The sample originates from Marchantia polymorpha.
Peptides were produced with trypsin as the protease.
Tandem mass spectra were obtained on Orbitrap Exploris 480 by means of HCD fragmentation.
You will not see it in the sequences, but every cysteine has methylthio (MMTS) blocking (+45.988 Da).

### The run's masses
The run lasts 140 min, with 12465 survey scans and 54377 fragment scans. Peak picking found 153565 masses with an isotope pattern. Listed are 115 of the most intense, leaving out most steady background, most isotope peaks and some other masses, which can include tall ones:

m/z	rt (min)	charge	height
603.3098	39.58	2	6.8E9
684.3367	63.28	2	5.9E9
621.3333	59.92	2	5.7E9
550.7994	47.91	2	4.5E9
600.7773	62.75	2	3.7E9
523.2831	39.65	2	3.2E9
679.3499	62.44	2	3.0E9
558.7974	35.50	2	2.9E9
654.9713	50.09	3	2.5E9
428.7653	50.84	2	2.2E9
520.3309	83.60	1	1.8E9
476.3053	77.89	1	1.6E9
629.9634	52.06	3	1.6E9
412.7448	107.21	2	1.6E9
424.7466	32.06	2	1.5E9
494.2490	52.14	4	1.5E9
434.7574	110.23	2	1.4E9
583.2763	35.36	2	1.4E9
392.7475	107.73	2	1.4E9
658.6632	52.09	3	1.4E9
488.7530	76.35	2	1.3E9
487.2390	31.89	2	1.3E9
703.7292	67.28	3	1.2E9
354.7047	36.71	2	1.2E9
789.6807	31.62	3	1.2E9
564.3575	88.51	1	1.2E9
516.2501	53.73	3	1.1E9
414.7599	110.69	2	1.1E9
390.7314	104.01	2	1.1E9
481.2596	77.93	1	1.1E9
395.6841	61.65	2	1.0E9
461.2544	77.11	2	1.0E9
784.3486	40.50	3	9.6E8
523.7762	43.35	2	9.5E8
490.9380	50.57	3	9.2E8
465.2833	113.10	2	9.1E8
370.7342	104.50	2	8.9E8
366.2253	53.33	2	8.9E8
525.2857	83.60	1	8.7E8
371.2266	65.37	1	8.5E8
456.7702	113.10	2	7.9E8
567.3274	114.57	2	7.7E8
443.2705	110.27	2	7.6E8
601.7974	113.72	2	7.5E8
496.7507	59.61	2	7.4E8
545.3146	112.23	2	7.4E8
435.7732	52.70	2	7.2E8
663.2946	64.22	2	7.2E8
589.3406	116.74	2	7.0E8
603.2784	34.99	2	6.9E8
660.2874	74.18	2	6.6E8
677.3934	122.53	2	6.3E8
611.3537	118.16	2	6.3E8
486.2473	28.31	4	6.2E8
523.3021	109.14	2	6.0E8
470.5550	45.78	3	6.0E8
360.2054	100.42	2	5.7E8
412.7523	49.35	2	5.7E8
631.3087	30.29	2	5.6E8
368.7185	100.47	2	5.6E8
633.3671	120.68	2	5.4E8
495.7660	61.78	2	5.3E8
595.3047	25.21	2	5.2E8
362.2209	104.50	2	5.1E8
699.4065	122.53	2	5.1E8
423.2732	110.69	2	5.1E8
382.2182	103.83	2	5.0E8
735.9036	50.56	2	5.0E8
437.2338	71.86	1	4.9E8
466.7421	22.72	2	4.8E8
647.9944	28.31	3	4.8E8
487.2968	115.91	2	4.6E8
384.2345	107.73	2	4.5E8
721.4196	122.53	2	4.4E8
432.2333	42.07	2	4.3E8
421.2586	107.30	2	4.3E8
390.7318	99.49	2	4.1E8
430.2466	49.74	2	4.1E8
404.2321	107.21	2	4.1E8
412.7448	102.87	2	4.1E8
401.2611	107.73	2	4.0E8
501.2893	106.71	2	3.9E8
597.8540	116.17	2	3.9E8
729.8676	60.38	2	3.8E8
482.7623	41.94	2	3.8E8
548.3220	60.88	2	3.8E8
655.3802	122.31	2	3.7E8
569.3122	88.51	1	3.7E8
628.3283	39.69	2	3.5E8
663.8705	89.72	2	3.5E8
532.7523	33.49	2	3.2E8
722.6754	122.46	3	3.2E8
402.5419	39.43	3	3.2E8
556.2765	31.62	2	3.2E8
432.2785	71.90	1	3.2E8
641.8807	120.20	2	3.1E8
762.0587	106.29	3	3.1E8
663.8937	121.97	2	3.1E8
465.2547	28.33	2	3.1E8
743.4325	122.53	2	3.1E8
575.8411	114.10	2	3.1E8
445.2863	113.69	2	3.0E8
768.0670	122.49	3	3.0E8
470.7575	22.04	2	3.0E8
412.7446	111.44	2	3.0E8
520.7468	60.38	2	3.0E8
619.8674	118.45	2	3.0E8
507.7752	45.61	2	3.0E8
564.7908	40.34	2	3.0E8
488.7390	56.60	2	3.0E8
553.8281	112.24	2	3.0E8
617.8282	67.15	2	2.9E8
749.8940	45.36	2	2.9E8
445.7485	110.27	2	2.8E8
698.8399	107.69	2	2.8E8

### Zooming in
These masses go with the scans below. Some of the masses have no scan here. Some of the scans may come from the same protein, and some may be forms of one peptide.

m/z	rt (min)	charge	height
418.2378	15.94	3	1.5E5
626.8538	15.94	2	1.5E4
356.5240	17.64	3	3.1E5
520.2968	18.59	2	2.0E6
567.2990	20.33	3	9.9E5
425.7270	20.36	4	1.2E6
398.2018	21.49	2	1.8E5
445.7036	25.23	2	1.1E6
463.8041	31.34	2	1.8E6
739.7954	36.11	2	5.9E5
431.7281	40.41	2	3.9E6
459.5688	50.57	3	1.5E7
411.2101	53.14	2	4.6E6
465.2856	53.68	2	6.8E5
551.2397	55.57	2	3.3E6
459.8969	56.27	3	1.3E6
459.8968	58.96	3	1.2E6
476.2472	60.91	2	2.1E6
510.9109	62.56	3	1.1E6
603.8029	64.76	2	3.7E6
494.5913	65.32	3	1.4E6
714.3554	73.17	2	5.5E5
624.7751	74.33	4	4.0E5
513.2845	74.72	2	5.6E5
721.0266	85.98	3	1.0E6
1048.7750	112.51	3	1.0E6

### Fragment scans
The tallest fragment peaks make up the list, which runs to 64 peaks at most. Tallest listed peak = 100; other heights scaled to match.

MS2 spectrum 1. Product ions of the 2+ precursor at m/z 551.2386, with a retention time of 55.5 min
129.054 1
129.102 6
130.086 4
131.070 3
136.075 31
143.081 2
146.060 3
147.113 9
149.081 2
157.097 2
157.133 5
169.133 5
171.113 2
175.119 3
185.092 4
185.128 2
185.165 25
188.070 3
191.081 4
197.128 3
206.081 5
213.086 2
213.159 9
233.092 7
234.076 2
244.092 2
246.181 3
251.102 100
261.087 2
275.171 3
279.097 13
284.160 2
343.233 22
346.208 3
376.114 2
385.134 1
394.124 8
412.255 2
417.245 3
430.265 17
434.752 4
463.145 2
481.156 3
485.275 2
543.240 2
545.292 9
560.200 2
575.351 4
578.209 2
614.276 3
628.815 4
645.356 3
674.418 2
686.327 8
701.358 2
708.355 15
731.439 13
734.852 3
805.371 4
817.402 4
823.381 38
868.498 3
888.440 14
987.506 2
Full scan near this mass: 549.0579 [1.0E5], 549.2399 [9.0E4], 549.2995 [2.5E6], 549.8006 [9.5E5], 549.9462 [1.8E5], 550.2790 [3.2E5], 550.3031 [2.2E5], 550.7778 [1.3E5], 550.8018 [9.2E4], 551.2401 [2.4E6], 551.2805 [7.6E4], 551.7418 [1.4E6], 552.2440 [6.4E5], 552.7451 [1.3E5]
Labelled peaks: [(147.113, "y1 +K"), (246.181, "y2 +V"), (343.233, "y3 +P"), (430.265, "y4 +S"), (545.292, "y5 +D"), (708.355, "y6 +Y"), (823.381, "y7 +D"), (279.097, "b2 +DY"), (394.124, "b3 +D"), (129.102, "y1-H2O"), (130.086, "y1-NH3"), (412.255, "y4-H2O"), (805.371, "y7-H2O"), (261.087, "b2-H2O"), (376.114, "b3-H2O"), (251.102, "a2"), (157.097, "internal-SP-CO"), (169.133, "internal-PV-CO"), (185.092, "internal-SP"), (197.128, "internal-PV"), (284.160, "internal-SPV"), (481.156, "internal-DYDS"), (136.075, "immonium Y")]
Likeliest peptide: DYDYDSPVK - very high
Protein: Protease Do-like PDZ domain-containing protein (AXG93_2839s1370, A0A176VFF4)
Another precursor seems to contribute: LAPDGDDTHGVSTLVR (3+, m/z 551.61): y1 175.119, b2 185.128, y5 575.351, y6 674.418, y7 731.439, y8 868.498

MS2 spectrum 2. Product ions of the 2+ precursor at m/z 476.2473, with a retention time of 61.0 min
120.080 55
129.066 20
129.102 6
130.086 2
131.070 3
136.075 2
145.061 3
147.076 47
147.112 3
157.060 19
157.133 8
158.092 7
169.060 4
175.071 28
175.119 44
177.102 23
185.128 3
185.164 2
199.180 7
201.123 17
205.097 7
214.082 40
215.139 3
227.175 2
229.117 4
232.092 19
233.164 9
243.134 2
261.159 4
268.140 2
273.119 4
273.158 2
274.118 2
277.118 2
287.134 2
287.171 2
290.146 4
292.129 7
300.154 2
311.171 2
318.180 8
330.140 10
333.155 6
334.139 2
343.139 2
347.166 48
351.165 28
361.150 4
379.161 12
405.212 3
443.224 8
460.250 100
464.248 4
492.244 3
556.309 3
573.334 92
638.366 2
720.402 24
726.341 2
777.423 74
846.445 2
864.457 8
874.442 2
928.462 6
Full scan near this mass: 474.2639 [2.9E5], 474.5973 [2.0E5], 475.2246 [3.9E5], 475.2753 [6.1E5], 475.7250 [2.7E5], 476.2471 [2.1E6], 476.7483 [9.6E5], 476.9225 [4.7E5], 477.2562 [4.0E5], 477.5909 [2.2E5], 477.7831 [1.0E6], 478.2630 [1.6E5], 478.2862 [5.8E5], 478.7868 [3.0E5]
Labelled peaks: [(175.119, "y1 +R"), (290.146, "y2 +D"), (347.166, "y3 +G"), (460.250, "y4 +I"), (573.334, "y5 +I"), (287.171, "y5++"), (720.402, "y6 +F"), (777.423, "y7 +G"), (864.457, "y8 +S"), (175.071, "b2 +SS"), (232.092, "b3 +G"), (379.161, "b4 +F"), (492.244, "b5 +I"), (158.092, "y1-NH3"), (273.119, "y2-NH3"), (330.140, "y3-NH3"), (443.224, "y4-NH3"), (556.309, "y5-NH3"), (846.445, "y8-H2O"), (157.060, "b2-H2O"), (214.082, "b3-H2O"), (361.150, "b4-H2O"), (147.076, "a2"), (351.165, "a4"), (464.248, "a5"), (145.061, "internal-SG"), (177.102, "internal-GF-CO"), (199.180, "internal-II-CO"), (205.097, "internal-GF"), (227.175, "internal-II"), (233.164, "internal-FI-CO"), (261.159, "internal-FI"), (274.118, "internal-SGF-H2O"), (292.129, "internal-SGF"), (318.180, "internal-GFI"), (405.212, "internal-SGFI"), (120.080, "immonium F")]
Likeliest peptide: SSGFIIGDR - very high
Protein: Protease Do-like PDZ domain-containing protein (AXG93_2839s1370, A0A176VFF4)

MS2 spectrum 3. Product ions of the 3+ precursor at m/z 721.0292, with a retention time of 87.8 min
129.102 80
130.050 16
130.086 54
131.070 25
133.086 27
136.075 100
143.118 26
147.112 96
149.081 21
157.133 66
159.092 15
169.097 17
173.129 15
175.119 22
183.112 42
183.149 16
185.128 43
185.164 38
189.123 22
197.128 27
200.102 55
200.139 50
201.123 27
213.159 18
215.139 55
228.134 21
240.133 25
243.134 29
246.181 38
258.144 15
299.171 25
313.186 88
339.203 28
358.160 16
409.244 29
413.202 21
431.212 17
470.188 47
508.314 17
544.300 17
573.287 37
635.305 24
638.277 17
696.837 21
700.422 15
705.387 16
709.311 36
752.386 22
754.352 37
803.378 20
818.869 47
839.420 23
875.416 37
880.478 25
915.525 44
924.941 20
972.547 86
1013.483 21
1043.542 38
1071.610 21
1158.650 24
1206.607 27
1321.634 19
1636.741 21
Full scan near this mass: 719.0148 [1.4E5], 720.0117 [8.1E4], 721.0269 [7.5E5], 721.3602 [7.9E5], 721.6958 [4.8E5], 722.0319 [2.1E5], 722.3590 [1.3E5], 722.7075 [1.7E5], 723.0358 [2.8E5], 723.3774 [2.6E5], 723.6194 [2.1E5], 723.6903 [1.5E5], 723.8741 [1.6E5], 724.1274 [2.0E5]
Labelled peaks: [(147.112, "y1 +K"), (246.181, "y2 +V"), (409.244, "y3 +Y"), (508.314, "y4 +V"), (752.386, "y6 +DE"), (880.478, "y7 +K"), (1043.542, "y8 +Y"), (1206.607, "y9 +Y"), (1321.634, "y10 +D"), (696.837, "y11++ +A"), (754.352, "y12++ +D"), (1636.741, "y13 +E"), (818.869, "y13++"), (875.416, "y14++ +I"), (924.941, "y15++ +V"), (185.128, "b2 +LA"), (313.186, "b3 +Q"), (129.102, "y1-H2O"), (130.086, "y1-NH3"), (157.133, "a2"), (185.164, "internal-VI-CO"), (200.102, "internal-AQ"), (200.139, "internal-QV-CO"), (213.159, "internal-VI"), (215.139, "internal-IE-CO"), (228.134, "internal-QV"), (243.134, "internal-IE"), (299.171, "internal-AQV"), (358.160, "internal-IED"), (136.075, "immonium Y")]
Likeliest peptide: LAQVIEDADYYKDEVYVK - very high
Protein: Clathrin light chain (AXG93_3661s1410, A0A176VMV7)

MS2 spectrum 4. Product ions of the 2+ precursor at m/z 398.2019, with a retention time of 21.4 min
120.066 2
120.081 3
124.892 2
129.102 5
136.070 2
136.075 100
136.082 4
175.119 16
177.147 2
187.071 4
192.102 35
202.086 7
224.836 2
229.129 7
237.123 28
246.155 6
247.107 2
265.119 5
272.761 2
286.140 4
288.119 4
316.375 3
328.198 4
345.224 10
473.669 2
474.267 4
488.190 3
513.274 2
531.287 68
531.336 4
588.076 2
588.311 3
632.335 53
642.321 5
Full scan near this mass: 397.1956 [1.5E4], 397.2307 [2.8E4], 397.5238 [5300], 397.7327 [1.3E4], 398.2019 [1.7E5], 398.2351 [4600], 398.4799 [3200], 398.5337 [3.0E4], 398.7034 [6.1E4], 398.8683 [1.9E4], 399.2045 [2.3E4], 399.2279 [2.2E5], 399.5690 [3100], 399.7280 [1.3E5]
Labelled peaks: [(175.119, "y1 +R"), (246.155, "y2 +A"), (345.224, "y3 +V"), (474.267, "y4 +E"), (531.287, "y5 +G"), (632.335, "y6 +T"), (265.119, "b2 +YT"), (229.129, "y2-NH3"), (328.198, "y3-NH3"), (513.274, "y5-H2O"), (247.107, "b2-H2O"), (237.123, "a2"), (187.071, "internal-GE"), (286.140, "internal-GEV"), (288.119, "internal-TGE"), (136.075, "immonium Y")]
Likeliest peptide: YTGEVAR - very high
Protein: Protease Do-like PDZ domain-containing protein (AXG93_2839s1370, A0A176VFF4)

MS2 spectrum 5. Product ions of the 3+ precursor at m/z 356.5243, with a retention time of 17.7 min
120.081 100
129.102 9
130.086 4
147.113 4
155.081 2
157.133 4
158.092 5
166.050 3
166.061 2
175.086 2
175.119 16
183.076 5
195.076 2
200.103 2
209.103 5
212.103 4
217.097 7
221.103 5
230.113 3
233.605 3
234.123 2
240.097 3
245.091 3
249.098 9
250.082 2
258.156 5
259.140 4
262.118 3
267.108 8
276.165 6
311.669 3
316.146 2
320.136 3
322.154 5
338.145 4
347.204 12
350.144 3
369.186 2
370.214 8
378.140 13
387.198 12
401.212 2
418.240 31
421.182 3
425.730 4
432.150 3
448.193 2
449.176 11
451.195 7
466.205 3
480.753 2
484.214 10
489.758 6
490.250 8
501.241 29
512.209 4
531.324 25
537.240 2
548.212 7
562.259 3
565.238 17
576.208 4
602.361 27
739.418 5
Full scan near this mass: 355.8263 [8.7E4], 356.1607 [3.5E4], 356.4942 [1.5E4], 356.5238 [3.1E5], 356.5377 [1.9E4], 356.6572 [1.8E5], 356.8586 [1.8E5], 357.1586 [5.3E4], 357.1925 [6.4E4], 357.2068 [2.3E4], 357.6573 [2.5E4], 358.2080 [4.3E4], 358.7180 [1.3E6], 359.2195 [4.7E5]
Labelled peaks: [(175.119, "y1 +R"), (276.165, "y2 +T"), (347.204, "y3 +A"), (418.240, "y4 +A"), (531.324, "y5 +L"), (602.361, "y6 +A"), (739.418, "y7 +H"), (370.214, "y7++"), (200.103, "b2 +AQ"), (466.205, "b4 +EH"), (233.605, "b4++"), (537.240, "b5 +A"), (158.092, "y1-NH3"), (258.156, "y2-H2O"), (259.140, "y2-NH3"), (401.212, "y4-NH3"), (425.730, "y8-H2O++"), (489.758, "y9-H2O++"), (490.250, "y9-NH3++"), (183.076, "b2-NH3"), (448.193, "b4-H2O"), (449.176, "b4-NH3"), (320.136, "internal-EHA-H2O"), (338.145, "internal-EHA")]
Likeliest peptide: AQEHALAATR - very high
Protein: Myb-like domain-containing protein (AXG93_1163s1120, A0A176VWE5)

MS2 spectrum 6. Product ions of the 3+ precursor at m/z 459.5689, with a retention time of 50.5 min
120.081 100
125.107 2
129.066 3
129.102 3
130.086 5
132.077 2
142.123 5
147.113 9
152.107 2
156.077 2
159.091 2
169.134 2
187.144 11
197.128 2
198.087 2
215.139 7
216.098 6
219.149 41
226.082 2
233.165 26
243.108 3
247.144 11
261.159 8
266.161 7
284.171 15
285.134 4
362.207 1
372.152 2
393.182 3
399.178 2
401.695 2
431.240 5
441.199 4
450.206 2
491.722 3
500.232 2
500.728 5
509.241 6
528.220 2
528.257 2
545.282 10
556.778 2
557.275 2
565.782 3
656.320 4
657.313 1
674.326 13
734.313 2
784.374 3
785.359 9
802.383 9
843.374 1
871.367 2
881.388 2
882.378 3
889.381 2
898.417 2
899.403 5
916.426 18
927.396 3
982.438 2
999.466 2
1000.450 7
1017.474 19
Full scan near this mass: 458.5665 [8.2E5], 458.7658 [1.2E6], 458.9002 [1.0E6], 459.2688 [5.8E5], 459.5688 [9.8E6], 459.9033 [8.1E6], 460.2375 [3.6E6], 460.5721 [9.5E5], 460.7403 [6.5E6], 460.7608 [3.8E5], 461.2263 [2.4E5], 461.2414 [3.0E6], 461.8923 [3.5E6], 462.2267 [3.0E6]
Labelled peaks: [(147.113, "y1 +K"), (284.171, "y2 +H"), (431.240, "y3 +F"), (545.282, "y4 +N"), (674.326, "y5 +E"), (802.383, "y6 +Q"), (401.695, "y6++"), (916.426, "y7 +N"), (1017.474, "y8 +T"), (509.241, "y8++"), (565.782, "y9++ +L"), (247.144, "b2 +VF"), (129.102, "y1-H2O"), (130.086, "y1-NH3"), (266.161, "y2-H2O"), (528.257, "y4-NH3"), (656.320, "y5-H2O"), (784.374, "y6-H2O"), (785.359, "y6-NH3"), (393.182, "y6-NH3++"), (898.417, "y7-H2O"), (899.403, "y7-NH3"), (450.206, "y7-NH3++"), (999.466, "y8-H2O"), (1000.450, "y8-NH3"), (500.232, "y8-H2O++"), (500.728, "y8-NH3++"), (556.778, "y9-H2O++"), (557.275, "y9-NH3++"), (219.149, "a2"), (187.144, "internal-LT-CO"), (197.128, "internal-LT-H2O"), (198.087, "internal-TN-H2O"), (215.139, "internal-LT"), (216.098, "internal-TN"), (233.165, "internal-FL-CO"), (243.108, "internal-NQ"), (261.159, "internal-FL"), (285.134, "internal-FH"), (362.207, "internal-FLT"), (372.152, "internal-NQE"), (399.178, "internal-NFH"), (528.220, "internal-ENFH"), (120.081, "immonium F")]
Likeliest peptide: VFLTNQENFHK - very high
Protein: Clathrin light chain (AXG93_3661s1410, A0A176VMV7)

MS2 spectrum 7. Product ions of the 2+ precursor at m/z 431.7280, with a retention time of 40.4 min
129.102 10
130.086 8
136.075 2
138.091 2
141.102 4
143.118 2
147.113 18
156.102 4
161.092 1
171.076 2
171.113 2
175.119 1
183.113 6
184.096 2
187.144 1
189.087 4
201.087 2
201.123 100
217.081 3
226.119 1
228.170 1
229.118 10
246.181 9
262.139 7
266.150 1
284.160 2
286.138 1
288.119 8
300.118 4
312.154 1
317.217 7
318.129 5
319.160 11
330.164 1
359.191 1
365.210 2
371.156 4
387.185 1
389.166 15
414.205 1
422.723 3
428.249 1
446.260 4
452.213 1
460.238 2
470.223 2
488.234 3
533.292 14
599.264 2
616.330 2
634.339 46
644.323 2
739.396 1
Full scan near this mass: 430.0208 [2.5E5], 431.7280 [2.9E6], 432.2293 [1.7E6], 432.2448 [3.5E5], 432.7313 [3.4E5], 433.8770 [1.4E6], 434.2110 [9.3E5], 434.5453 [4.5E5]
Labelled peaks: [(147.113, "y1 +K"), (246.181, "y2 +V"), (317.217, "y3 +A"), (446.260, "y4 +E"), (533.292, "y5 +S"), (634.339, "y6 +T"), (229.118, "b2 +DL"), (330.164, "b3 +T"), (129.102, "y1-H2O"), (130.086, "y1-NH3"), (228.170, "y2-H2O"), (428.249, "y4-H2O"), (616.330, "y6-H2O"), (365.210, "y7-H2O++"), (312.154, "b3-H2O"), (599.264, "b6-H2O"), (201.123, "a2"), (422.723, "precursor-H2O++"), (143.118, "internal-AV-CO"), (161.092, "internal-TS-CO"), (171.076, "internal-TS-H2O"), (171.113, "internal-AV"), (189.087, "internal-TS"), (201.087, "internal-EA"), (217.081, "internal-SE"), (288.119, "internal-SEA"), (300.118, "internal-TSE-H2O"), (318.129, "internal-TSE"), (387.185, "internal-SEAV"), (389.166, "internal-TSEA")]
Likeliest peptide: DLTSEAVK - very high
Protein: TRASH domain-containing protein (AXG93_4027s1300, A0A176W5U0)

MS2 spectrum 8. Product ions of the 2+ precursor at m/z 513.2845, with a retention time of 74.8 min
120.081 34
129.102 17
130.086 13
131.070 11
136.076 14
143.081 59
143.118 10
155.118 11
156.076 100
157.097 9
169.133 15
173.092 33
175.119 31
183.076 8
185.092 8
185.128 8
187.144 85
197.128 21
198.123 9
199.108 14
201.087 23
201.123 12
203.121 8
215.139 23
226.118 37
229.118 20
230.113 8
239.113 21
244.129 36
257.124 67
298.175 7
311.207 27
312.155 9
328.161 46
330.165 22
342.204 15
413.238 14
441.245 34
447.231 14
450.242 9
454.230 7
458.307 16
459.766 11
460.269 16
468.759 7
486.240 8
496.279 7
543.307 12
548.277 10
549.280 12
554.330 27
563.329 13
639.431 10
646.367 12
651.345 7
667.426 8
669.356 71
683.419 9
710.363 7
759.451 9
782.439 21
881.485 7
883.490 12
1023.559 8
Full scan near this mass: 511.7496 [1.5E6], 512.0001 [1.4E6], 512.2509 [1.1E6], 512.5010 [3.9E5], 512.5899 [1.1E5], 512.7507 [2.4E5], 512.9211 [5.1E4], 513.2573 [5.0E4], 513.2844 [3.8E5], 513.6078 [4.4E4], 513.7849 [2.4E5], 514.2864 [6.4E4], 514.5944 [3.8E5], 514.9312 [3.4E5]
Labelled peaks: [(156.076, "y1 +H"), (257.124, "y2 +T"), (328.161, "y3 +A"), (441.245, "y4 +L"), (554.330, "y5 +I"), (669.356, "y6 +D"), (782.439, "y7 +I"), (883.490, "y8 +T"), (143.081, "b2 +AA"), (244.129, "b3 +T"), (239.113, "y2-H2O"), (651.345, "y6-H2O"), (468.759, "y9-H2O++"), (226.118, "b3-H2O"), (454.230, "b5-H2O"), (173.092, "internal-AT"), (185.128, "internal-LA"), (187.144, "internal-TI-CO"), (197.128, "internal-TI-H2O"), (201.123, "internal-ID-CO"), (215.139, "internal-TI"), (229.118, "internal-ID"), (312.155, "internal-TID-H2O"), (330.165, "internal-TID"), (342.204, "internal-IDI"), (413.238, "internal-DILA")]
Likeliest peptide: AATIDILATH - very high
Protein: Protease Do-like PDZ domain-containing protein (AXG93_2839s1370, A0A176VFF4)

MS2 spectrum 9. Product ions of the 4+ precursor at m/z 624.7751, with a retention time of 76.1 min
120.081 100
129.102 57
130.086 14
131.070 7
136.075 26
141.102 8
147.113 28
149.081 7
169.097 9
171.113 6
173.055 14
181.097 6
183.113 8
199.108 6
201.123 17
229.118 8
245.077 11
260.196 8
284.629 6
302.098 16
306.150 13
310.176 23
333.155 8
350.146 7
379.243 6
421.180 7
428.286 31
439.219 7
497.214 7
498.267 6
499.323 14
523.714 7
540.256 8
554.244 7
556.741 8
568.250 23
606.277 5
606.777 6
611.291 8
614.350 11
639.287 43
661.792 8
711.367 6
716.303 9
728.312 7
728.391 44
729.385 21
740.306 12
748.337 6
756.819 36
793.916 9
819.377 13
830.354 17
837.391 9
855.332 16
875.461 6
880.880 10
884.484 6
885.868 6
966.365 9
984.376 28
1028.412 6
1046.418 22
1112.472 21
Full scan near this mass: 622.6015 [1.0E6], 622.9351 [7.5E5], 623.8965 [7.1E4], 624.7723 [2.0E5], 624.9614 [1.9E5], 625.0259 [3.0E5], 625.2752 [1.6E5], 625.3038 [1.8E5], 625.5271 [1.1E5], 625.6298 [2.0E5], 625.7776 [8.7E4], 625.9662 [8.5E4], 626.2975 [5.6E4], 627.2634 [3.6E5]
Labelled peaks: [(147.113, "y1 +K"), (310.176, "y2 +Y"), (439.219, "y3 +E"), (554.244, "y4 +D"), (740.306, "y6 +GE"), (855.332, "y7 +D"), (984.376, "y8 +E"), (1112.472, "y9 +K"), (556.741, "y9++"), (606.277, "y10++ +V"), (728.312, "y12++ +DE"), (756.819, "y13++ +G"), (830.354, "y14++ +F"), (880.880, "y15++ +T"), (169.097, "b2 +AP"), (421.180, "b4 +DH"), (568.250, "b5 +F"), (284.629, "b5++"), (639.287, "b6 +A"), (837.391, "b8 +PT"), (129.102, "y1-H2O"), (130.086, "y1-NH3"), (966.365, "y8-H2O"), (661.792, "y11-H2O++"), (819.377, "b8-H2O"), (748.337, "b14-NH3++"), (141.102, "a2"), (540.256, "a5"), (611.291, "a6"), (171.113, "internal-PT-CO"), (173.055, "internal-GD"), (181.097, "internal-PT-H2O"), (199.108, "internal-PT"), (201.123, "internal-EV-CO"), (229.118, "internal-EV"), (245.077, "internal-DE"), (302.098, "internal-GDE"), (350.146, "internal-PDH"), (497.214, "internal-PDHF"), (120.081, "immonium F"), (136.075, "immonium Y"), (606.777, "y10++ isotope")]
Likeliest peptide: APDHFAPTFGDEVKEDGEDEYK - very high
Protein: Clathrin light chain (AXG93_3661s1410, A0A176VMV7)

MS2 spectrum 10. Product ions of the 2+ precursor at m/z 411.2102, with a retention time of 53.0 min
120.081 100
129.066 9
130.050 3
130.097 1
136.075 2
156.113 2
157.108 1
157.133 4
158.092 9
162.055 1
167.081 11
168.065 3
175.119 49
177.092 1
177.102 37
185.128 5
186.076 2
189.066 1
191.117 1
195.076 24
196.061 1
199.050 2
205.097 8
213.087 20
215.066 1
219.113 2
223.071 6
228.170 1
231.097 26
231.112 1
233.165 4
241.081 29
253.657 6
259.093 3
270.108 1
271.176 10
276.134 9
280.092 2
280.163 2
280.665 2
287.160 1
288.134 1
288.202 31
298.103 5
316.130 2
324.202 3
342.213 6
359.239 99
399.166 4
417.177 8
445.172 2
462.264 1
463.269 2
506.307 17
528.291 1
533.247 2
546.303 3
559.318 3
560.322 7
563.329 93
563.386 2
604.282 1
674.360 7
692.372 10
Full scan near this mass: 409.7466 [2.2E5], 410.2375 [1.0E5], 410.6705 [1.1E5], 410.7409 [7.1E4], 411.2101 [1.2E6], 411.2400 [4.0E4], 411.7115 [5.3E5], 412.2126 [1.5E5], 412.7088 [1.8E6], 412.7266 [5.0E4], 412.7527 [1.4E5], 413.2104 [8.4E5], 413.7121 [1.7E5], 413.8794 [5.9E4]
Labelled peaks: [(175.119, "y1 +R"), (288.202, "y2 +L"), (359.239, "y3 +A"), (506.307, "y4 +F"), (253.657, "y4++"), (563.329, "y5 +G"), (692.372, "y6 +E"), (259.093, "b2 +EE"), (157.108, "y1-H2O"), (158.092, "y1-NH3"), (271.176, "y2-NH3"), (342.213, "y3-NH3"), (546.303, "y5-NH3"), (674.360, "y6-H2O"), (241.081, "b2-H2O"), (298.103, "b3-H2O"), (445.172, "b4-H2O"), (231.097, "a2"), (157.133, "internal-AL-CO"), (177.102, "internal-GF-CO"), (185.128, "internal-AL"), (191.117, "internal-FA-CO"), (205.097, "internal-GF"), (219.113, "internal-FA"), (276.134, "internal-GFA"), (120.081, "immonium F")]
Likeliest peptide: EEGFALR - very high
Protein: Clathrin light chain (AXG93_3661s1410, A0A176VMV7)

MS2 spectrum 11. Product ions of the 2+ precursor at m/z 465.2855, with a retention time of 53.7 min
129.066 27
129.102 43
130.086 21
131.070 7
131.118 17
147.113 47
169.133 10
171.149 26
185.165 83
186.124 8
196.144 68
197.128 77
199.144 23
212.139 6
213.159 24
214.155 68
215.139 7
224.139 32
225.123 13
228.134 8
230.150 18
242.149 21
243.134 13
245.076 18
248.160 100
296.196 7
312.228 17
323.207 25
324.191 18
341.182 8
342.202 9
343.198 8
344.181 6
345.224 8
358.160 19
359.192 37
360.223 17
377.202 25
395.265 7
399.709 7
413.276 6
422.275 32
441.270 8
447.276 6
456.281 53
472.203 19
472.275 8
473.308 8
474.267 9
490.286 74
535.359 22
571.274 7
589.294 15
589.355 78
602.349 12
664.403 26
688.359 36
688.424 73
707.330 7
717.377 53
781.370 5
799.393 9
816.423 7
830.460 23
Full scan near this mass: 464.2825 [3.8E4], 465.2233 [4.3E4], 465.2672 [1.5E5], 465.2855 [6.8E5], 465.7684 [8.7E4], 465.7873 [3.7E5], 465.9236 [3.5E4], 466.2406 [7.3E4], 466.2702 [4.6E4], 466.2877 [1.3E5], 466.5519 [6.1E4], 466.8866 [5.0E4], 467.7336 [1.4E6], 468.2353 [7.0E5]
Labelled peaks: [(147.113, "y1 +K"), (248.160, "y2 +T"), (377.202, "y3 +E"), (490.286, "y4 +L"), (589.355, "y5 +V"), (688.424, "y6 +V"), (242.149, "b2 +QI"), (129.102, "y1-H2O"), (130.086, "y1-NH3"), (230.150, "y2-H2O"), (359.192, "y3-H2O"), (472.275, "y4-H2O"), (224.139, "b2-H2O"), (225.123, "b2-NH3"), (323.207, "b3-H2O"), (324.191, "b3-NH3"), (422.275, "b4-H2O"), (535.359, "b5-H2O"), (664.403, "b6-H2O"), (214.155, "a2"), (456.281, "precursor-H2O++"), (171.149, "internal-VV-CO"), (185.165, "internal-IV-CO"), (199.144, "internal-VV"), (213.159, "internal-IV"), (215.139, "internal-LE-CO"), (243.134, "internal-LE"), (312.228, "internal-IVV"), (342.202, "internal-VLE"), (344.181, "internal-LET"), (441.270, "internal-VVLE")]
Likeliest peptide: QIVVLETK - very high
Protein: Protease Do-like PDZ domain-containing protein (AXG93_2839s1370, A0A176VFF4)

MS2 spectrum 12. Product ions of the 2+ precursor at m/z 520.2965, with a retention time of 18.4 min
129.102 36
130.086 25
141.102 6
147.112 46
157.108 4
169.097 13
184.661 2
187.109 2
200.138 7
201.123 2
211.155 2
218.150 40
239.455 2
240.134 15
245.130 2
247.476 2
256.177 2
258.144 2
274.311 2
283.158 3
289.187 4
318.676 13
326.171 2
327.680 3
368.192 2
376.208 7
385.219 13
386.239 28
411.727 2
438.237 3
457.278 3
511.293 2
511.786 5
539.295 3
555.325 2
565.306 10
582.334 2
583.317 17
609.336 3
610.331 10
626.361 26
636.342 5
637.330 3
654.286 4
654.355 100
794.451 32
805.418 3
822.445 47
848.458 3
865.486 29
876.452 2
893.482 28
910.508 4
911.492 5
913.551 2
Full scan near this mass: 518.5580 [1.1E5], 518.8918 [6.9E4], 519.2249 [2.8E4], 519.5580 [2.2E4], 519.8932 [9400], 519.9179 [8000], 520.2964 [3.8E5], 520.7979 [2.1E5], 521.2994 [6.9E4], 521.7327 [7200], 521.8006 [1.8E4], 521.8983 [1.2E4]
Labelled peaks: [(147.112, "y1 +K"), (218.150, "y2 +A"), (289.187, "y3 +A"), (386.239, "y4 +P"), (457.278, "y5 +A"), (256.177, "b2 +RV"), (385.219, "b3 +E"), (583.317, "b5 +PT"), (654.355, "b6 +A"), (327.680, "b6++"), (376.208, "b7++ +P"), (822.445, "b8 +A"), (411.727, "b8++"), (893.482, "b9 +A"), (129.102, "y1-H2O"), (130.086, "y1-NH3"), (200.138, "y2-H2O"), (201.123, "y2-NH3"), (368.192, "b3-NH3"), (565.306, "b5-H2O"), (283.158, "b5-H2O++"), (636.342, "b6-H2O"), (637.330, "b6-NH3"), (318.676, "b6-H2O++"), (805.418, "b8-NH3"), (876.452, "b9-NH3"), (438.237, "b9-H2O++"), (555.325, "a5"), (626.361, "a6"), (794.451, "a8"), (865.486, "a9"), (511.293, "precursor-H2O++"), (511.786, "precursor-NH3++"), (141.102, "internal-AP-CO"), (169.097, "internal-AP"), (240.134, "internal-APA"), (326.171, "internal-VEP")]
Likeliest peptide: RVEPTAPAAK - very high
Protein: Protease Do-like PDZ domain-containing protein (AXG93_2839s1370, A0A176VFF4)

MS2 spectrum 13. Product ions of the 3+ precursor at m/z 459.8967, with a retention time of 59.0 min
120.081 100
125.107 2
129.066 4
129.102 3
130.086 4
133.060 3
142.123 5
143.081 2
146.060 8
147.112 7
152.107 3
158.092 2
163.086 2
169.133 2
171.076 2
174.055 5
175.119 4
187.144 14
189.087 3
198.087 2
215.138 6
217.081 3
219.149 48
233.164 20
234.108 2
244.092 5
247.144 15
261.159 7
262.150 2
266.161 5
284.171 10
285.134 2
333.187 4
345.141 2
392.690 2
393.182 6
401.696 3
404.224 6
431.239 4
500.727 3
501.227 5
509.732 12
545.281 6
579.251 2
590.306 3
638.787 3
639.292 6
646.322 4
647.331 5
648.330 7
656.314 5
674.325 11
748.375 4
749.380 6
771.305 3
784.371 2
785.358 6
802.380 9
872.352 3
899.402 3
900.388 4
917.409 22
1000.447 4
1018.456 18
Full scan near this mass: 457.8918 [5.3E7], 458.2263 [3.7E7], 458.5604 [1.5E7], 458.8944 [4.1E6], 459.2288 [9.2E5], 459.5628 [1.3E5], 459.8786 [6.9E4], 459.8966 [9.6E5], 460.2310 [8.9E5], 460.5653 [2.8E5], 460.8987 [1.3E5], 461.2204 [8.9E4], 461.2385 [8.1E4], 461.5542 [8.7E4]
Against scan 6, the neutral mass is about 0.98 Da heavier. Shared peaks include scan 6's b2, y1, y2, y3, y4, y5, y6 and y6++. Shifted by that mass, divided by the ion's charge: scan 6's y7 to 917.409, y8 to 1018.456, y8++ to 509.732.
Labelled peaks: [(147.112, "y1 +K"), (284.171, "y2 +H"), (431.239, "y3 +F"), (545.281, "y4 +N"), (674.325, "y5 +E"), (802.380, "y6 +Q"), (401.696, "y6++"), (917.409, "y7 +N(+0.98)"), (1018.456, "y8 +T"), (509.732, "y8++"), (247.144, "b2 +VF"), (129.102, "y1-H2O"), (130.086, "y1-NH3"), (266.161, "y2-H2O"), (656.314, "y5-H2O"), (784.371, "y6-H2O"), (785.358, "y6-NH3"), (392.690, "y6-H2O++"), (393.182, "y6-NH3++"), (899.402, "y7-H2O"), (900.388, "y7-NH3"), (1000.447, "y8-H2O"), (500.727, "y8-H2O++"), (219.149, "a2"), (187.144, "internal-LT-CO"), (189.087, "internal-TN(+0.98)-CO"), (215.138, "internal-LT"), (217.081, "internal-TN(+0.98)"), (233.164, "internal-FL-CO"), (244.092, "internal-N(+0.98)Q"), (261.159, "internal-FL"), (285.134, "internal-FH"), (345.141, "internal-TN(+0.98)Q"), (120.081, "immonium F")]
Likeliest peptide: VFLTN(+0.98)QENFHK - very high
Protein: Clathrin light chain (AXG93_3661s1410, A0A176VMV7)

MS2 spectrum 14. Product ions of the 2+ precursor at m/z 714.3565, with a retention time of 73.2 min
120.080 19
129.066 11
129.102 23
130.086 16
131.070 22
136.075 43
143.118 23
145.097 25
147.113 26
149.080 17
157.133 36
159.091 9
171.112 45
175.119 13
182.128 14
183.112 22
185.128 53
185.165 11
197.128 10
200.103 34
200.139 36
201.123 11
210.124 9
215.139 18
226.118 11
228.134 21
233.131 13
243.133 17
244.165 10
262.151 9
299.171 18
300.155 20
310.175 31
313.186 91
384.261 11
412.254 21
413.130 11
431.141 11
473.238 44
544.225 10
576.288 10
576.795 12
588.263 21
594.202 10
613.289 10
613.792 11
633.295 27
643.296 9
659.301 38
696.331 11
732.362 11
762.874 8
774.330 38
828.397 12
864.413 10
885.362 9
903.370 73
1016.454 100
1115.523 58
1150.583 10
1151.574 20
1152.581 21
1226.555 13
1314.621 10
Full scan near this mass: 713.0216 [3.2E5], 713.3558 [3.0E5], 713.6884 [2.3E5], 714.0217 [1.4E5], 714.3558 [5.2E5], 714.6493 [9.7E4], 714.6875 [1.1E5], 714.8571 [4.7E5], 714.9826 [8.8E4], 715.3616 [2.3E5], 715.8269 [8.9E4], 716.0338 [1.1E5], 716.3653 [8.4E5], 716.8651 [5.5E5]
Against scan 3, this peptide measures about 733.37 Da lighter. The peaks in common include scan 3's b2, b3 and y1. Moved by the same mass: scan 3's y8 to 310.175 (y2 here), y9 to 473.238 (y3 here), y10 to 588.263 (y4 here), y13 to 903.370 (y7 here).
Labelled peaks: [(147.113, "y1 +K"), (310.175, "y2 +Y"), (473.238, "y3 +Y"), (588.263, "y4 +D"), (659.301, "y5 +A"), (774.330, "y6 +D"), (903.370, "y7 +E"), (1016.454, "y8 +I"), (1115.523, "y9 +V"), (1314.621, "y11 +AQ"), (185.128, "b2 +LA"), (313.186, "b3 +Q"), (412.254, "b4 +V"), (129.102, "y1-H2O"), (130.086, "y1-NH3"), (885.362, "y7-H2O"), (1226.555, "y10-NH3"), (613.289, "y10-H2O++"), (157.133, "a2"), (384.261, "a4"), (200.103, "internal-AQ"), (200.139, "internal-QV-CO"), (215.139, "internal-IE-CO"), (228.134, "internal-QV"), (243.133, "internal-IE"), (299.171, "internal-AQV"), (431.141, "internal-EDAD"), (136.075, "immonium Y"), (613.792, "y10-H2O++ isotope")]
Likeliest peptide: LAQVIEDADYYK - very high
Protein: Clathrin light chain (AXG93_3661s1410, A0A176VMV7)

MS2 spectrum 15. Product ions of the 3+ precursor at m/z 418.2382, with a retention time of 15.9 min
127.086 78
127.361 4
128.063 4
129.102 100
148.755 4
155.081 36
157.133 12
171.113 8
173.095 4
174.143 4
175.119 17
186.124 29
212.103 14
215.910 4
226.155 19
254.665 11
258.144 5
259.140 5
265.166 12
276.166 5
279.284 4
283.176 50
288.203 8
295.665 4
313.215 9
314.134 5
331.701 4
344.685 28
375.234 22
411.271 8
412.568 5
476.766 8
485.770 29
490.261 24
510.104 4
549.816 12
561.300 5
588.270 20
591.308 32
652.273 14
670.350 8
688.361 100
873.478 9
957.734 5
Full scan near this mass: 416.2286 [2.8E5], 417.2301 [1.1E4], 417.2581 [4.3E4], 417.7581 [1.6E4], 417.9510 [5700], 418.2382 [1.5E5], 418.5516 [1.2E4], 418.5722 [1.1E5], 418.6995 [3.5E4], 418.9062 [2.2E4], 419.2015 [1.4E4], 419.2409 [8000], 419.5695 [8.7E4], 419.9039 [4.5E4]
Labelled peaks: [(175.119, "y1 +R"), (276.166, "y2 +T"), (375.234, "y3 +V"), (490.261, "y4 +D"), (591.308, "y5 +T"), (688.361, "y6 +P"), (344.685, "y6++"), (873.478, "y8 +GK"), (485.770, "y9++ +P"), (549.816, "y10++ +K"), (155.081, "b2 +GP"), (283.176, "b3 +K"), (331.701, "b7++"), (259.140, "y2-NH3"), (670.350, "y6-H2O"), (476.766, "y9-H2O++"), (265.166, "b3-H2O"), (127.086, "a2"), (186.124, "internal-GK"), (226.155, "internal-PK"), (314.134, "internal-PTD"), (411.271, "internal-KPGK")]
Likeliest peptide: GPKPGKPTDVTR - very high
Protein: Clathrin light chain (AXG93_3661s1410, A0A176VMV7)

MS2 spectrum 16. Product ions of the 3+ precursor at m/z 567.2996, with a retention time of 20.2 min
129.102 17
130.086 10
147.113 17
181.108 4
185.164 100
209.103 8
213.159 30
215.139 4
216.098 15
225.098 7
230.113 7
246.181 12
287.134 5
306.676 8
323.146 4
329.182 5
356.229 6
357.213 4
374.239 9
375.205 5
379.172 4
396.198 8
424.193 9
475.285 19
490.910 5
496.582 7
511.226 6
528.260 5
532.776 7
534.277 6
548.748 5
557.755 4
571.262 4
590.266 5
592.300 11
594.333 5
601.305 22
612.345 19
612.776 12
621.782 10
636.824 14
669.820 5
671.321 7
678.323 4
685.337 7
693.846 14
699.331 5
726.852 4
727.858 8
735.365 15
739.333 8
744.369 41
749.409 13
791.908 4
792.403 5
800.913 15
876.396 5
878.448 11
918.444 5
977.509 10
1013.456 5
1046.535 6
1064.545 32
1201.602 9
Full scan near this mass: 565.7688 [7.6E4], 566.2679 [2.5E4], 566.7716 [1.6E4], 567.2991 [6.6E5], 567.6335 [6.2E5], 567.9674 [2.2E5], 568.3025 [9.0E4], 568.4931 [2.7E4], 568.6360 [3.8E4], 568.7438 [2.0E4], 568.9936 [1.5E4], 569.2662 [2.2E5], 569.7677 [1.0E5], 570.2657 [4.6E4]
Labelled peaks: [(147.113, "y1 +K"), (246.181, "y2 +V"), (374.239, "y3 +Q"), (475.285, "y4 +T"), (612.345, "y5 +H"), (306.676, "y5++"), (749.409, "y6 +H"), (375.205, "y6++"), (878.448, "y7 +E"), (977.509, "y8 +V"), (1064.545, "y9 +S"), (532.776, "y9++"), (1201.602, "y10 +H"), (601.305, "y10++"), (636.824, "y11++ +A"), (693.846, "y12++ +N"), (744.369, "y13++ +T"), (496.582, "y13+++"), (800.913, "y14++ +L"), (534.277, "y14+++"), (213.159, "b2 +VL"), (727.858, "b13++"), (129.102, "y1-H2O"), (130.086, "y1-NH3"), (356.229, "y3-H2O"), (357.213, "y3-NH3"), (594.333, "y5-H2O"), (1046.535, "y9-H2O"), (592.300, "y10-H2O++"), (685.337, "y12-NH3++"), (735.365, "y13-H2O++"), (791.908, "y14-H2O++"), (792.403, "y14-NH3++"), (185.164, "a2"), (181.108, "internal-AH-CO"), (209.103, "internal-AH"), (215.139, "internal-LT"), (216.098, "internal-TN"), (225.098, "internal-HS"), (230.113, "internal-TQ"), (287.134, "internal-TNA"), (323.146, "internal-NAH"), (329.182, "internal-LTN"), (424.193, "internal-TNAH")]
Likeliest peptide: VLTNAHSVEHHTQVK - very high
Protein: Protease Do-like PDZ domain-containing protein (AXG93_2839s1370, A0A176VFF4)

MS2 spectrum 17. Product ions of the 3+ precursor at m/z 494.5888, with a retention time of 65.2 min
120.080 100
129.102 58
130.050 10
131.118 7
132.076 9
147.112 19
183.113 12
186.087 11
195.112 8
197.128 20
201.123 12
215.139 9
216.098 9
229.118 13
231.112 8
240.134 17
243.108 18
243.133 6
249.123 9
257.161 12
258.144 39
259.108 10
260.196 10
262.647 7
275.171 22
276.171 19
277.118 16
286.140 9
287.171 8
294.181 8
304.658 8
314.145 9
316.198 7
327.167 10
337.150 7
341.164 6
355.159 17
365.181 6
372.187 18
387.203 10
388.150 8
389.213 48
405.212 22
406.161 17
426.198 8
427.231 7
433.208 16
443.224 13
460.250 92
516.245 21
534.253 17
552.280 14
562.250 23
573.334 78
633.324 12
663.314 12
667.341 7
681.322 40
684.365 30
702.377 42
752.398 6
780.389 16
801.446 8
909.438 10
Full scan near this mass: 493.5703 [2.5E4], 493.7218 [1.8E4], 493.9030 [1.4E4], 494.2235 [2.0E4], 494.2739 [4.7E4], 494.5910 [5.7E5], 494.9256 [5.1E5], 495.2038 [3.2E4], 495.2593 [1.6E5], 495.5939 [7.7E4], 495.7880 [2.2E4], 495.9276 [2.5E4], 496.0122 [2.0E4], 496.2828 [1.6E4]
Labelled peaks: [(147.112, "y1 +K"), (275.171, "y2 +Q"), (389.213, "y3 +N"), (195.112, "y3++"), (460.250, "y4 +A"), (573.334, "y5 +L"), (287.171, "y5++"), (702.377, "y6 +E"), (801.446, "y7 +V"), (276.171, "b2 +FK"), (405.212, "b3 +E"), (552.280, "b4 +F"), (681.322, "b5 +E"), (341.164, "b5++"), (780.389, "b6 +V"), (909.438, "b7 +E"), (129.102, "y1-H2O"), (257.161, "y2-H2O"), (258.144, "y2-NH3"), (372.187, "y3-NH3"), (443.224, "y4-NH3"), (684.365, "y6-H2O"), (387.203, "b3-H2O"), (663.314, "b5-H2O"), (752.398, "a6"), (186.087, "internal-AN"), (201.123, "internal-EV-CO"), (215.139, "internal-EL-CO"), (229.118, "internal-EV"), (243.108, "internal-NQ"), (243.133, "internal-EL"), (249.123, "internal-EF-CO"), (259.108, "internal-EF-H2O"), (277.118, "internal-EF"), (314.145, "internal-ANQ"), (388.150, "internal-EFE-H2O"), (406.161, "internal-EFE"), (427.231, "internal-LANQ"), (534.253, "internal-KEFE"), (120.080, "immonium F")]
Likeliest peptide: FKEFEVELANQK - high
Protein: Protease Do-like PDZ domain-containing protein (AXG93_2839s1370, A0A176VFF4)

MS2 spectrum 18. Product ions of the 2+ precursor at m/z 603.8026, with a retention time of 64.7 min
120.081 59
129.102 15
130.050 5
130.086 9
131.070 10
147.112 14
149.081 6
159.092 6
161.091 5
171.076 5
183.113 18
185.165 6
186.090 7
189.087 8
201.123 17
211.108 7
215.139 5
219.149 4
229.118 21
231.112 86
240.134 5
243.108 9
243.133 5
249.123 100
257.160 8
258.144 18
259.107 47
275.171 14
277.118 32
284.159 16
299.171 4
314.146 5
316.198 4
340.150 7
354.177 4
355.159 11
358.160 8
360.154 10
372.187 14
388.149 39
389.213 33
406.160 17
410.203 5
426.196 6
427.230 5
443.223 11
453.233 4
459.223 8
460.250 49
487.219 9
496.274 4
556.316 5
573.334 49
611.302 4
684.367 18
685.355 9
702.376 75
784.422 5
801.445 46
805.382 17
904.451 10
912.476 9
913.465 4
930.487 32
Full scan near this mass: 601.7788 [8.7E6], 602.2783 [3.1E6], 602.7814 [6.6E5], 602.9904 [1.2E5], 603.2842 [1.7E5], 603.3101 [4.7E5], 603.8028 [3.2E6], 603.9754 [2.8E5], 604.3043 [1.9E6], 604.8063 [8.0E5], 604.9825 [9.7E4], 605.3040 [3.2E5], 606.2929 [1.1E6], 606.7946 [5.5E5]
Against scan 17, this peptide measures about 275.15 Da lighter. The peaks in common include scan 17's y1, y2, y3, y4, y5, y6 and y7. Shifted by that mass: that scan's b5 to 406.160 (b3 here).
Labelled peaks: [(147.112, "y1 +K"), (275.171, "y2 +Q"), (389.213, "y3 +N"), (460.250, "y4 +A"), (573.334, "y5 +L"), (702.376, "y6 +E"), (801.445, "y7 +V"), (930.487, "y8 +E"), (277.118, "b2 +EF"), (406.160, "b3 +E"), (129.102, "y1-H2O"), (130.086, "y1-NH3"), (257.160, "y2-H2O"), (258.144, "y2-NH3"), (372.187, "y3-NH3"), (443.223, "y4-NH3"), (684.367, "y6-H2O"), (685.355, "y6-NH3"), (784.422, "y7-NH3"), (912.476, "y8-H2O"), (913.465, "y8-NH3"), (259.107, "b2-H2O"), (388.149, "b3-H2O"), (487.219, "b4-H2O"), (249.123, "a2"), (201.123, "internal-EV-CO"), (211.108, "internal-EV-H2O"), (215.139, "internal-EL-CO"), (229.118, "internal-EV"), (243.108, "internal-NQ"), (243.133, "internal-EL"), (299.171, "internal-LAN"), (314.146, "internal-ANQ"), (340.150, "internal-EVE-H2O"), (358.160, "internal-EVE"), (427.230, "internal-LANQ"), (120.081, "immonium F")]
Likeliest peptide: EFEVELANQK - very high
Protein: Protease Do-like PDZ domain-containing protein (AXG93_2839s1370, A0A176VFF4)

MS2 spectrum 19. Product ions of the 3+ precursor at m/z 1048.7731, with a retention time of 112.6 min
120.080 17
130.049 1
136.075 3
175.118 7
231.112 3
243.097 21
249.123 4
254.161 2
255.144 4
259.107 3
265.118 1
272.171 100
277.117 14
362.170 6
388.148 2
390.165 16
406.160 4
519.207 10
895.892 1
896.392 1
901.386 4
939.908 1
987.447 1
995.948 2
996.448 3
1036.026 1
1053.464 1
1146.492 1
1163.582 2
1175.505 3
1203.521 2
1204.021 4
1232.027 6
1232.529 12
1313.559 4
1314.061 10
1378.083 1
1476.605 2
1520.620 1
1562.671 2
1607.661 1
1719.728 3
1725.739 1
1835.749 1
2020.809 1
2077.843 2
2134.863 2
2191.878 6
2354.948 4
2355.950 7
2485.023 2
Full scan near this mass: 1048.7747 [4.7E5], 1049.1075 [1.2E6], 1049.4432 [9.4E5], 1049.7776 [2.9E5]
Labelled peaks: [(175.118, "y1 +R"), (272.171, "y2 +P"), (901.386, "y7"), (1476.605, "y12"), (895.892, "y15++ +GTR"), (995.948, "y17++ +LS"), (1053.464, "y18++ +D"), (1146.492, "y20++ +GE"), (1203.521, "y22++ +GG"), (1232.027, "y23++ +G"), (1313.559, "y24++ +Y"), (1378.083, "y25++ +E"), (243.097, "b2 +(+42.01)-AE"), (390.165, "b3 +F"), (519.207, "b4 +E"), (254.161, "y2-H2O"), (255.144, "y2-NH3"), (362.170, "a3"), (249.123, "internal-EF-CO"), (259.107, "internal-EF-H2O"), (277.117, "internal-EF"), (388.148, "internal-EFE-H2O"), (406.160, "internal-EFE"), (120.080, "immonium F"), (136.075, "immonium Y"), (896.392, "y15++ isotope"), (996.448, "y17++ isotope"), (1204.021, "y22++ isotope"), (1232.529, "y23++ isotope"), (1314.061, "y24++ isotope")]
Likeliest peptide: (+42.01)-AEFEYGGGGEDLSGTRPFESDYMGYDPR - very high
Protein: Clathrin light chain (AXG93_3661s1410, A0A176VMV7)

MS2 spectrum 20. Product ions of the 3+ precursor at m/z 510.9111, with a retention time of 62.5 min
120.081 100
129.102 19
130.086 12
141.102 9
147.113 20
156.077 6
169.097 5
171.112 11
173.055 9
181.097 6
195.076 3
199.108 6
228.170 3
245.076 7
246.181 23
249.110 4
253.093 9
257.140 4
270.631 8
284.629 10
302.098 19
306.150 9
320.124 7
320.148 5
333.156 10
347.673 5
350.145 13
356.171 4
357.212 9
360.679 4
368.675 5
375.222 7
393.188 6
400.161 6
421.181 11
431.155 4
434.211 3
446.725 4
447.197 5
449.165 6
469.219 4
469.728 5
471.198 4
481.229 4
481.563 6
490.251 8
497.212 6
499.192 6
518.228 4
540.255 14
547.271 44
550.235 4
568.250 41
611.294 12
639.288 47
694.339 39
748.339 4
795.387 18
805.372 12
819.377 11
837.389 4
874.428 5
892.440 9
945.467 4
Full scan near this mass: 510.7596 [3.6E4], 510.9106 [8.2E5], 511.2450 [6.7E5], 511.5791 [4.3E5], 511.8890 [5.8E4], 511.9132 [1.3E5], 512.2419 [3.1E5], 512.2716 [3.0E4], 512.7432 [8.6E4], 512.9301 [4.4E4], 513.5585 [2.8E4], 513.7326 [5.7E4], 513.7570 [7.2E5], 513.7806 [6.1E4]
Relative to scan 9, the neutral mass is about 965.36 Da lighter. The peaks in common include scan 9's b2, b4, b5, b5++, b6, b8 and y1. Moved by the same mass, divided by the ion's charge: scan 9's y14++ to 347.673 (y6++ here).
Labelled peaks: [(147.113, "y1 +K"), (246.181, "y2 +V"), (375.222, "y3 +E"), (490.251, "y4 +D"), (547.271, "y5 +G"), (694.339, "y6 +F"), (347.673, "y6++"), (795.387, "y7 +T"), (892.440, "y8 +P"), (446.725, "y8++"), (169.097, "b2 +AP"), (421.181, "b4 +DH"), (568.250, "b5 +F"), (284.629, "b5++"), (639.288, "b6 +A"), (320.148, "b6++"), (368.675, "b7++ +P"), (837.389, "b8 +T"), (129.102, "y1-H2O"), (130.086, "y1-NH3"), (228.170, "y2-H2O"), (357.212, "y3-H2O"), (874.428, "y8-H2O"), (945.467, "y9-H2O"), (550.235, "b5-H2O"), (819.377, "b8-H2O"), (141.102, "a2"), (393.188, "a4"), (540.255, "a5"), (611.294, "a6"), (171.112, "internal-PT-CO"), (173.055, "internal-GD"), (181.097, "internal-PT-H2O"), (199.108, "internal-PT"), (245.076, "internal-DE"), (253.093, "internal-DH"), (302.098, "internal-GDE"), (320.124, "internal-FGD"), (350.145, "internal-PDH"), (356.171, "internal-HFA"), (400.161, "internal-DHF"), (449.165, "internal-FGDE"), (471.198, "internal-DHFA"), (497.212, "internal-PDHF"), (518.228, "internal-PTFGD"), (120.081, "immonium F")]
Likeliest peptide: APDHFAPTFGDEVK - very high
Protein: Clathrin light chain (AXG93_3661s1410, A0A176VMV7)

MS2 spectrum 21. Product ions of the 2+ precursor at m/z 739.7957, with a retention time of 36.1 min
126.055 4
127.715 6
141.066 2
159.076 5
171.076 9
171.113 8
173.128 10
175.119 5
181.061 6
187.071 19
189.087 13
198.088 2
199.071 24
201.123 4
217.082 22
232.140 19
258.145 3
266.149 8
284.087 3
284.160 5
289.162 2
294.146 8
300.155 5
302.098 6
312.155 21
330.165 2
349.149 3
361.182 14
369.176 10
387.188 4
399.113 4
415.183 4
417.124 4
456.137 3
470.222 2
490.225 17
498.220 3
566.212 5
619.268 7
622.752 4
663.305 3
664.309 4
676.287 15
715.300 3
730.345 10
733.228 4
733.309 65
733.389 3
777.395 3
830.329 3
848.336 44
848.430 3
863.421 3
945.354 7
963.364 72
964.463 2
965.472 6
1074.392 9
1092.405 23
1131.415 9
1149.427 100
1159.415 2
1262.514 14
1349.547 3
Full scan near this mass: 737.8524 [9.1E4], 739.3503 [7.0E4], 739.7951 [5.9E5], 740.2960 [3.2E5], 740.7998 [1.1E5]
Labelled peaks: [(175.119, "y1 +R"), (232.140, "y2 +G"), (361.182, "y3 +E"), (490.225, "y4 +E"), (619.268, "y5 +E"), (676.287, "y6 +G"), (733.309, "y7 +G"), (848.336, "y8 +D"), (963.364, "y9 +D"), (1092.405, "y10 +E"), (1149.427, "y11 +G"), (1262.514, "y12 +L"), (1349.547, "y13 +S"), (217.082, "b2 +ES"), (330.165, "b3 +L"), (387.188, "b4 +G"), (715.300, "y7-H2O"), (830.329, "y8-H2O"), (945.354, "y9-H2O"), (1074.392, "y10-H2O"), (1131.415, "y11-H2O"), (566.212, "y11-H2O++"), (622.752, "y12-H2O++"), (199.071, "b2-H2O"), (312.155, "b3-H2O"), (369.176, "b4-H2O"), (498.220, "b5-H2O"), (189.087, "a2"), (159.076, "internal-GE-CO"), (171.113, "internal-LG"), (173.128, "internal-SL-CO"), (187.071, "internal-GE"), (201.123, "internal-SL"), (258.145, "internal-SLG"), (284.087, "internal-GED-H2O"), (300.155, "internal-LGE"), (302.098, "internal-GED"), (415.183, "internal-LGED"), (417.124, "internal-GEDD")]
Likeliest peptide: ESLGEDDGGEEEGR - very high
Protein: Myb-like domain-containing protein (AXG93_1163s1120, A0A176VWE5)

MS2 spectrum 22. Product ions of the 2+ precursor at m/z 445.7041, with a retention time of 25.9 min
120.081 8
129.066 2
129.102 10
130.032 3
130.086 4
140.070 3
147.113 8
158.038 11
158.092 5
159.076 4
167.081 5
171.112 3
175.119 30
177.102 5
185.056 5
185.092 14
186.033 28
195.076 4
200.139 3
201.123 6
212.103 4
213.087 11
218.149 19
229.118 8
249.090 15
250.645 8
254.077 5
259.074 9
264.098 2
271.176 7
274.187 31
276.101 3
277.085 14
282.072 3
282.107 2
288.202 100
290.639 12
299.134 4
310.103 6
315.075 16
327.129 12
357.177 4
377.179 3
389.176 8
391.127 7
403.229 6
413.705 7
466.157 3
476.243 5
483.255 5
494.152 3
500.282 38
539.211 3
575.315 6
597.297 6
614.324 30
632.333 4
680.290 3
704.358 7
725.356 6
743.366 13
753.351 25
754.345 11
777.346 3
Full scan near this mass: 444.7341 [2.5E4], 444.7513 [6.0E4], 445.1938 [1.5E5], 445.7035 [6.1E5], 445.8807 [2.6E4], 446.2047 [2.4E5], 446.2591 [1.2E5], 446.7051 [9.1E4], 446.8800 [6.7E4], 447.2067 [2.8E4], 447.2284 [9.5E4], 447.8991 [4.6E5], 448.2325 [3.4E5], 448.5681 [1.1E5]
Labelled peaks: [(175.119, "y1 +R"), (288.202, "y2 +L"), (403.229, "y3 +D"), (500.282, "y4 +P"), (250.645, "y4++"), (614.324, "y5 +N"), (743.366, "y6 +E"), (277.085, "b2 +M(+15.99)E"), (391.127, "b3 +N"), (158.092, "y1-NH3"), (271.176, "y2-NH3"), (483.255, "y4-NH3"), (597.297, "y5-NH3"), (725.356, "y6-H2O"), (213.087, "b2-CH4SO"), (259.074, "b2-H2O"), (327.129, "b3-CH4SO"), (539.211, "b5-CH4SO"), (249.090, "a2"), (413.705, "precursor-CH4SO++"), (201.123, "internal-DL-CO"), (212.103, "internal-NP"), (229.118, "internal-DL")]
Likeliest peptide: M(+15.99)ENPDLR - very high
Protein: Protease Do-like PDZ domain-containing protein (AXG93_2839s1370, A0A176VFF4)

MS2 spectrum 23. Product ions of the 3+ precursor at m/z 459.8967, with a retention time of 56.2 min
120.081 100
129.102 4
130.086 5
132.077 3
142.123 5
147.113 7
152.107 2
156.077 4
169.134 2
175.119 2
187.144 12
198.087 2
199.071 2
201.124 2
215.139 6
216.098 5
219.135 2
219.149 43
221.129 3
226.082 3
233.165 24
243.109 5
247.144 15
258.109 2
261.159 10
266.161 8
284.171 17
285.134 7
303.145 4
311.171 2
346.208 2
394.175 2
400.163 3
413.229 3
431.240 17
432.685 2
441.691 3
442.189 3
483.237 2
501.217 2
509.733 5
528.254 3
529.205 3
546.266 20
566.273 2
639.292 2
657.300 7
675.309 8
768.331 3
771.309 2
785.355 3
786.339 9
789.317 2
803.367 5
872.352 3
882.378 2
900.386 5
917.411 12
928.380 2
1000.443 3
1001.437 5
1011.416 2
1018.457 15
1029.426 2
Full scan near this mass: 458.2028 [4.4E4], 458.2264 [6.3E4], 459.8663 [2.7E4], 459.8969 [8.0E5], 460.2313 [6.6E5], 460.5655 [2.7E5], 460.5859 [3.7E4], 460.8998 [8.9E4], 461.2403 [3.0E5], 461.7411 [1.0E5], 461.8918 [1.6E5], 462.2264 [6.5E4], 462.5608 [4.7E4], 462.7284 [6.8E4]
The same precursor as scan 13, but 3 min earlier. A modification may sit on another residue here, which would move the fragments between the two sites. Recurring here: scan 13's b2, y1, y2, y3, y7, y8 and y8++.
Labelled peaks: [(147.113, "y1 +K"), (284.171, "y2 +H"), (431.240, "y3 +F"), (546.266, "y4 +N(+0.98)"), (675.309, "y5 +E"), (803.367, "y6 +Q"), (917.411, "y7 +N"), (1018.457, "y8 +T"), (509.733, "y8++"), (566.273, "y9++ +L"), (247.144, "b2 +VF"), (129.102, "y1-H2O"), (130.086, "y1-NH3"), (266.161, "y2-H2O"), (413.229, "y3-H2O"), (528.254, "y4-H2O"), (657.300, "y5-H2O"), (785.355, "y6-H2O"), (786.339, "y6-NH3"), (900.386, "y7-NH3"), (1000.443, "y8-H2O"), (1001.437, "y8-NH3"), (501.217, "y8-NH3++"), (219.149, "a2"), (187.144, "internal-LT-CO"), (198.087, "internal-TN-H2O"), (215.139, "internal-LT"), (216.098, "internal-TN"), (233.165, "internal-FL-CO"), (243.109, "internal-NQ"), (258.109, "internal-QE"), (261.159, "internal-FL"), (285.134, "internal-FH"), (400.163, "internal-N(+0.98)FH"), (529.205, "internal-EN(+0.98)FH"), (120.081, "immonium F")]
Likeliest peptide: VFLTNQEN(+0.98)FHK - very high
Protein: Clathrin light chain (AXG93_3661s1410, A0A176VMV7)

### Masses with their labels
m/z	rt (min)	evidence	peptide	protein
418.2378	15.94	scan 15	GPKPGKPTDVTR	Clathrin light chain (A0A176VMV7)
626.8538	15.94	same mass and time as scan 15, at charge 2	GPKPGKPTDVTR	Clathrin light chain (A0A176VMV7)
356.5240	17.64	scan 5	AQEHALAATR	Myb-like domain-containing protein (A0A176VWE5)
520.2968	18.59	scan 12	RVEPTAPAAK	Protease Do-like PDZ domain-containing protein (A0A176VFF4)
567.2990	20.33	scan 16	VLTNAHSVEHHTQVK	Protease Do-like PDZ domain-containing protein (A0A176VFF4)
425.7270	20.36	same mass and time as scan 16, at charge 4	VLTNAHSVEHHTQVK	Protease Do-like PDZ domain-containing protein (A0A176VFF4)
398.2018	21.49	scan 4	YTGEVAR	Protease Do-like PDZ domain-containing protein (A0A176VFF4)
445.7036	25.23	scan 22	M(+15.99)ENPDLR	Protease Do-like PDZ domain-containing protein (A0A176VFF4)
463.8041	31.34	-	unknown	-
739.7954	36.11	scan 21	ESLGEDDGGEEEGR	Myb-like domain-containing protein (A0A176VWE5)
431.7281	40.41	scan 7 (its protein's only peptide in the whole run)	DLTSEAVK	TRASH domain-containing protein (A0A176W5U0) (rests on one peptide)
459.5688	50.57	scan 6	VFLTNQENFHK	Clathrin light chain (A0A176VMV7)
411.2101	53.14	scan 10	EEGFALR	Clathrin light chain (A0A176VMV7)
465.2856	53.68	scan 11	QIVVLETK	Protease Do-like PDZ domain-containing protein (A0A176VFF4)
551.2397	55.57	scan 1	DYDYDSPVK	Protease Do-like PDZ domain-containing protein (A0A176VFF4)
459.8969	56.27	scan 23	VFLTNQEN(+0.98)FHK	Clathrin light chain (A0A176VMV7)
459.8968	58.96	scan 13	VFLTN(+0.98)QENFHK	Clathrin light chain (A0A176VMV7)
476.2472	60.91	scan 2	SSGFIIGDR	Protease Do-like PDZ domain-containing protein (A0A176VFF4)
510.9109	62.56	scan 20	APDHFAPTFGDEVK	Clathrin light chain (A0A176VMV7)
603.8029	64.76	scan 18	EFEVELANQK	Protease Do-like PDZ domain-containing protein (A0A176VFF4)
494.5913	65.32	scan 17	FKEFEVELANQK	Protease Do-like PDZ domain-containing protein (A0A176VFF4)
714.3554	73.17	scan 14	LAQVIEDADYYK	Clathrin light chain (A0A176VMV7)
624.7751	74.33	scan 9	APDHFAPTFGDEVKEDGEDEYK	Clathrin light chain (A0A176VMV7)
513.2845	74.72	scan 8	AATIDILATH	Protease Do-like PDZ domain-containing protein (A0A176VFF4)
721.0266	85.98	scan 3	LAQVIEDADYYKDEVYVK	Clathrin light chain (A0A176VMV7)
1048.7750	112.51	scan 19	(+42.01)-AEFEYGGGGEDLSGTRPFESDYMGYDPR	Clathrin light chain (A0A176VMV7)

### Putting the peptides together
- Scans 1, 2, 4, 8, 11, 12, 16, 17, 18 and 22: 10 peptides of Protease Do-like PDZ domain-containing protein (AXG93_2839s1370, A0A176VFF4). These scans cover residues 193-201, 203-217, 392-398, 414-423, 463-469, 478-489, 526-534, 608-615 and 619-628 of its 640 residues.
- Scans 3, 6, 9, 10, 13, 14, 15, 19, 20 and 23: 8 peptides of Clathrin light chain (AXG93_3661s1410, A0A176VMV7). These scans cover residues 2-29, 47-68, 159-165, 186-203, 221-231 and 276-287 of its 388 residues.
- Scans 5 and 21: 2 peptides of Myb-like domain-containing protein (AXG93_1163s1120, A0A176VWE5). These scans cover residues 151-164 and 395-404 of its 781 residues.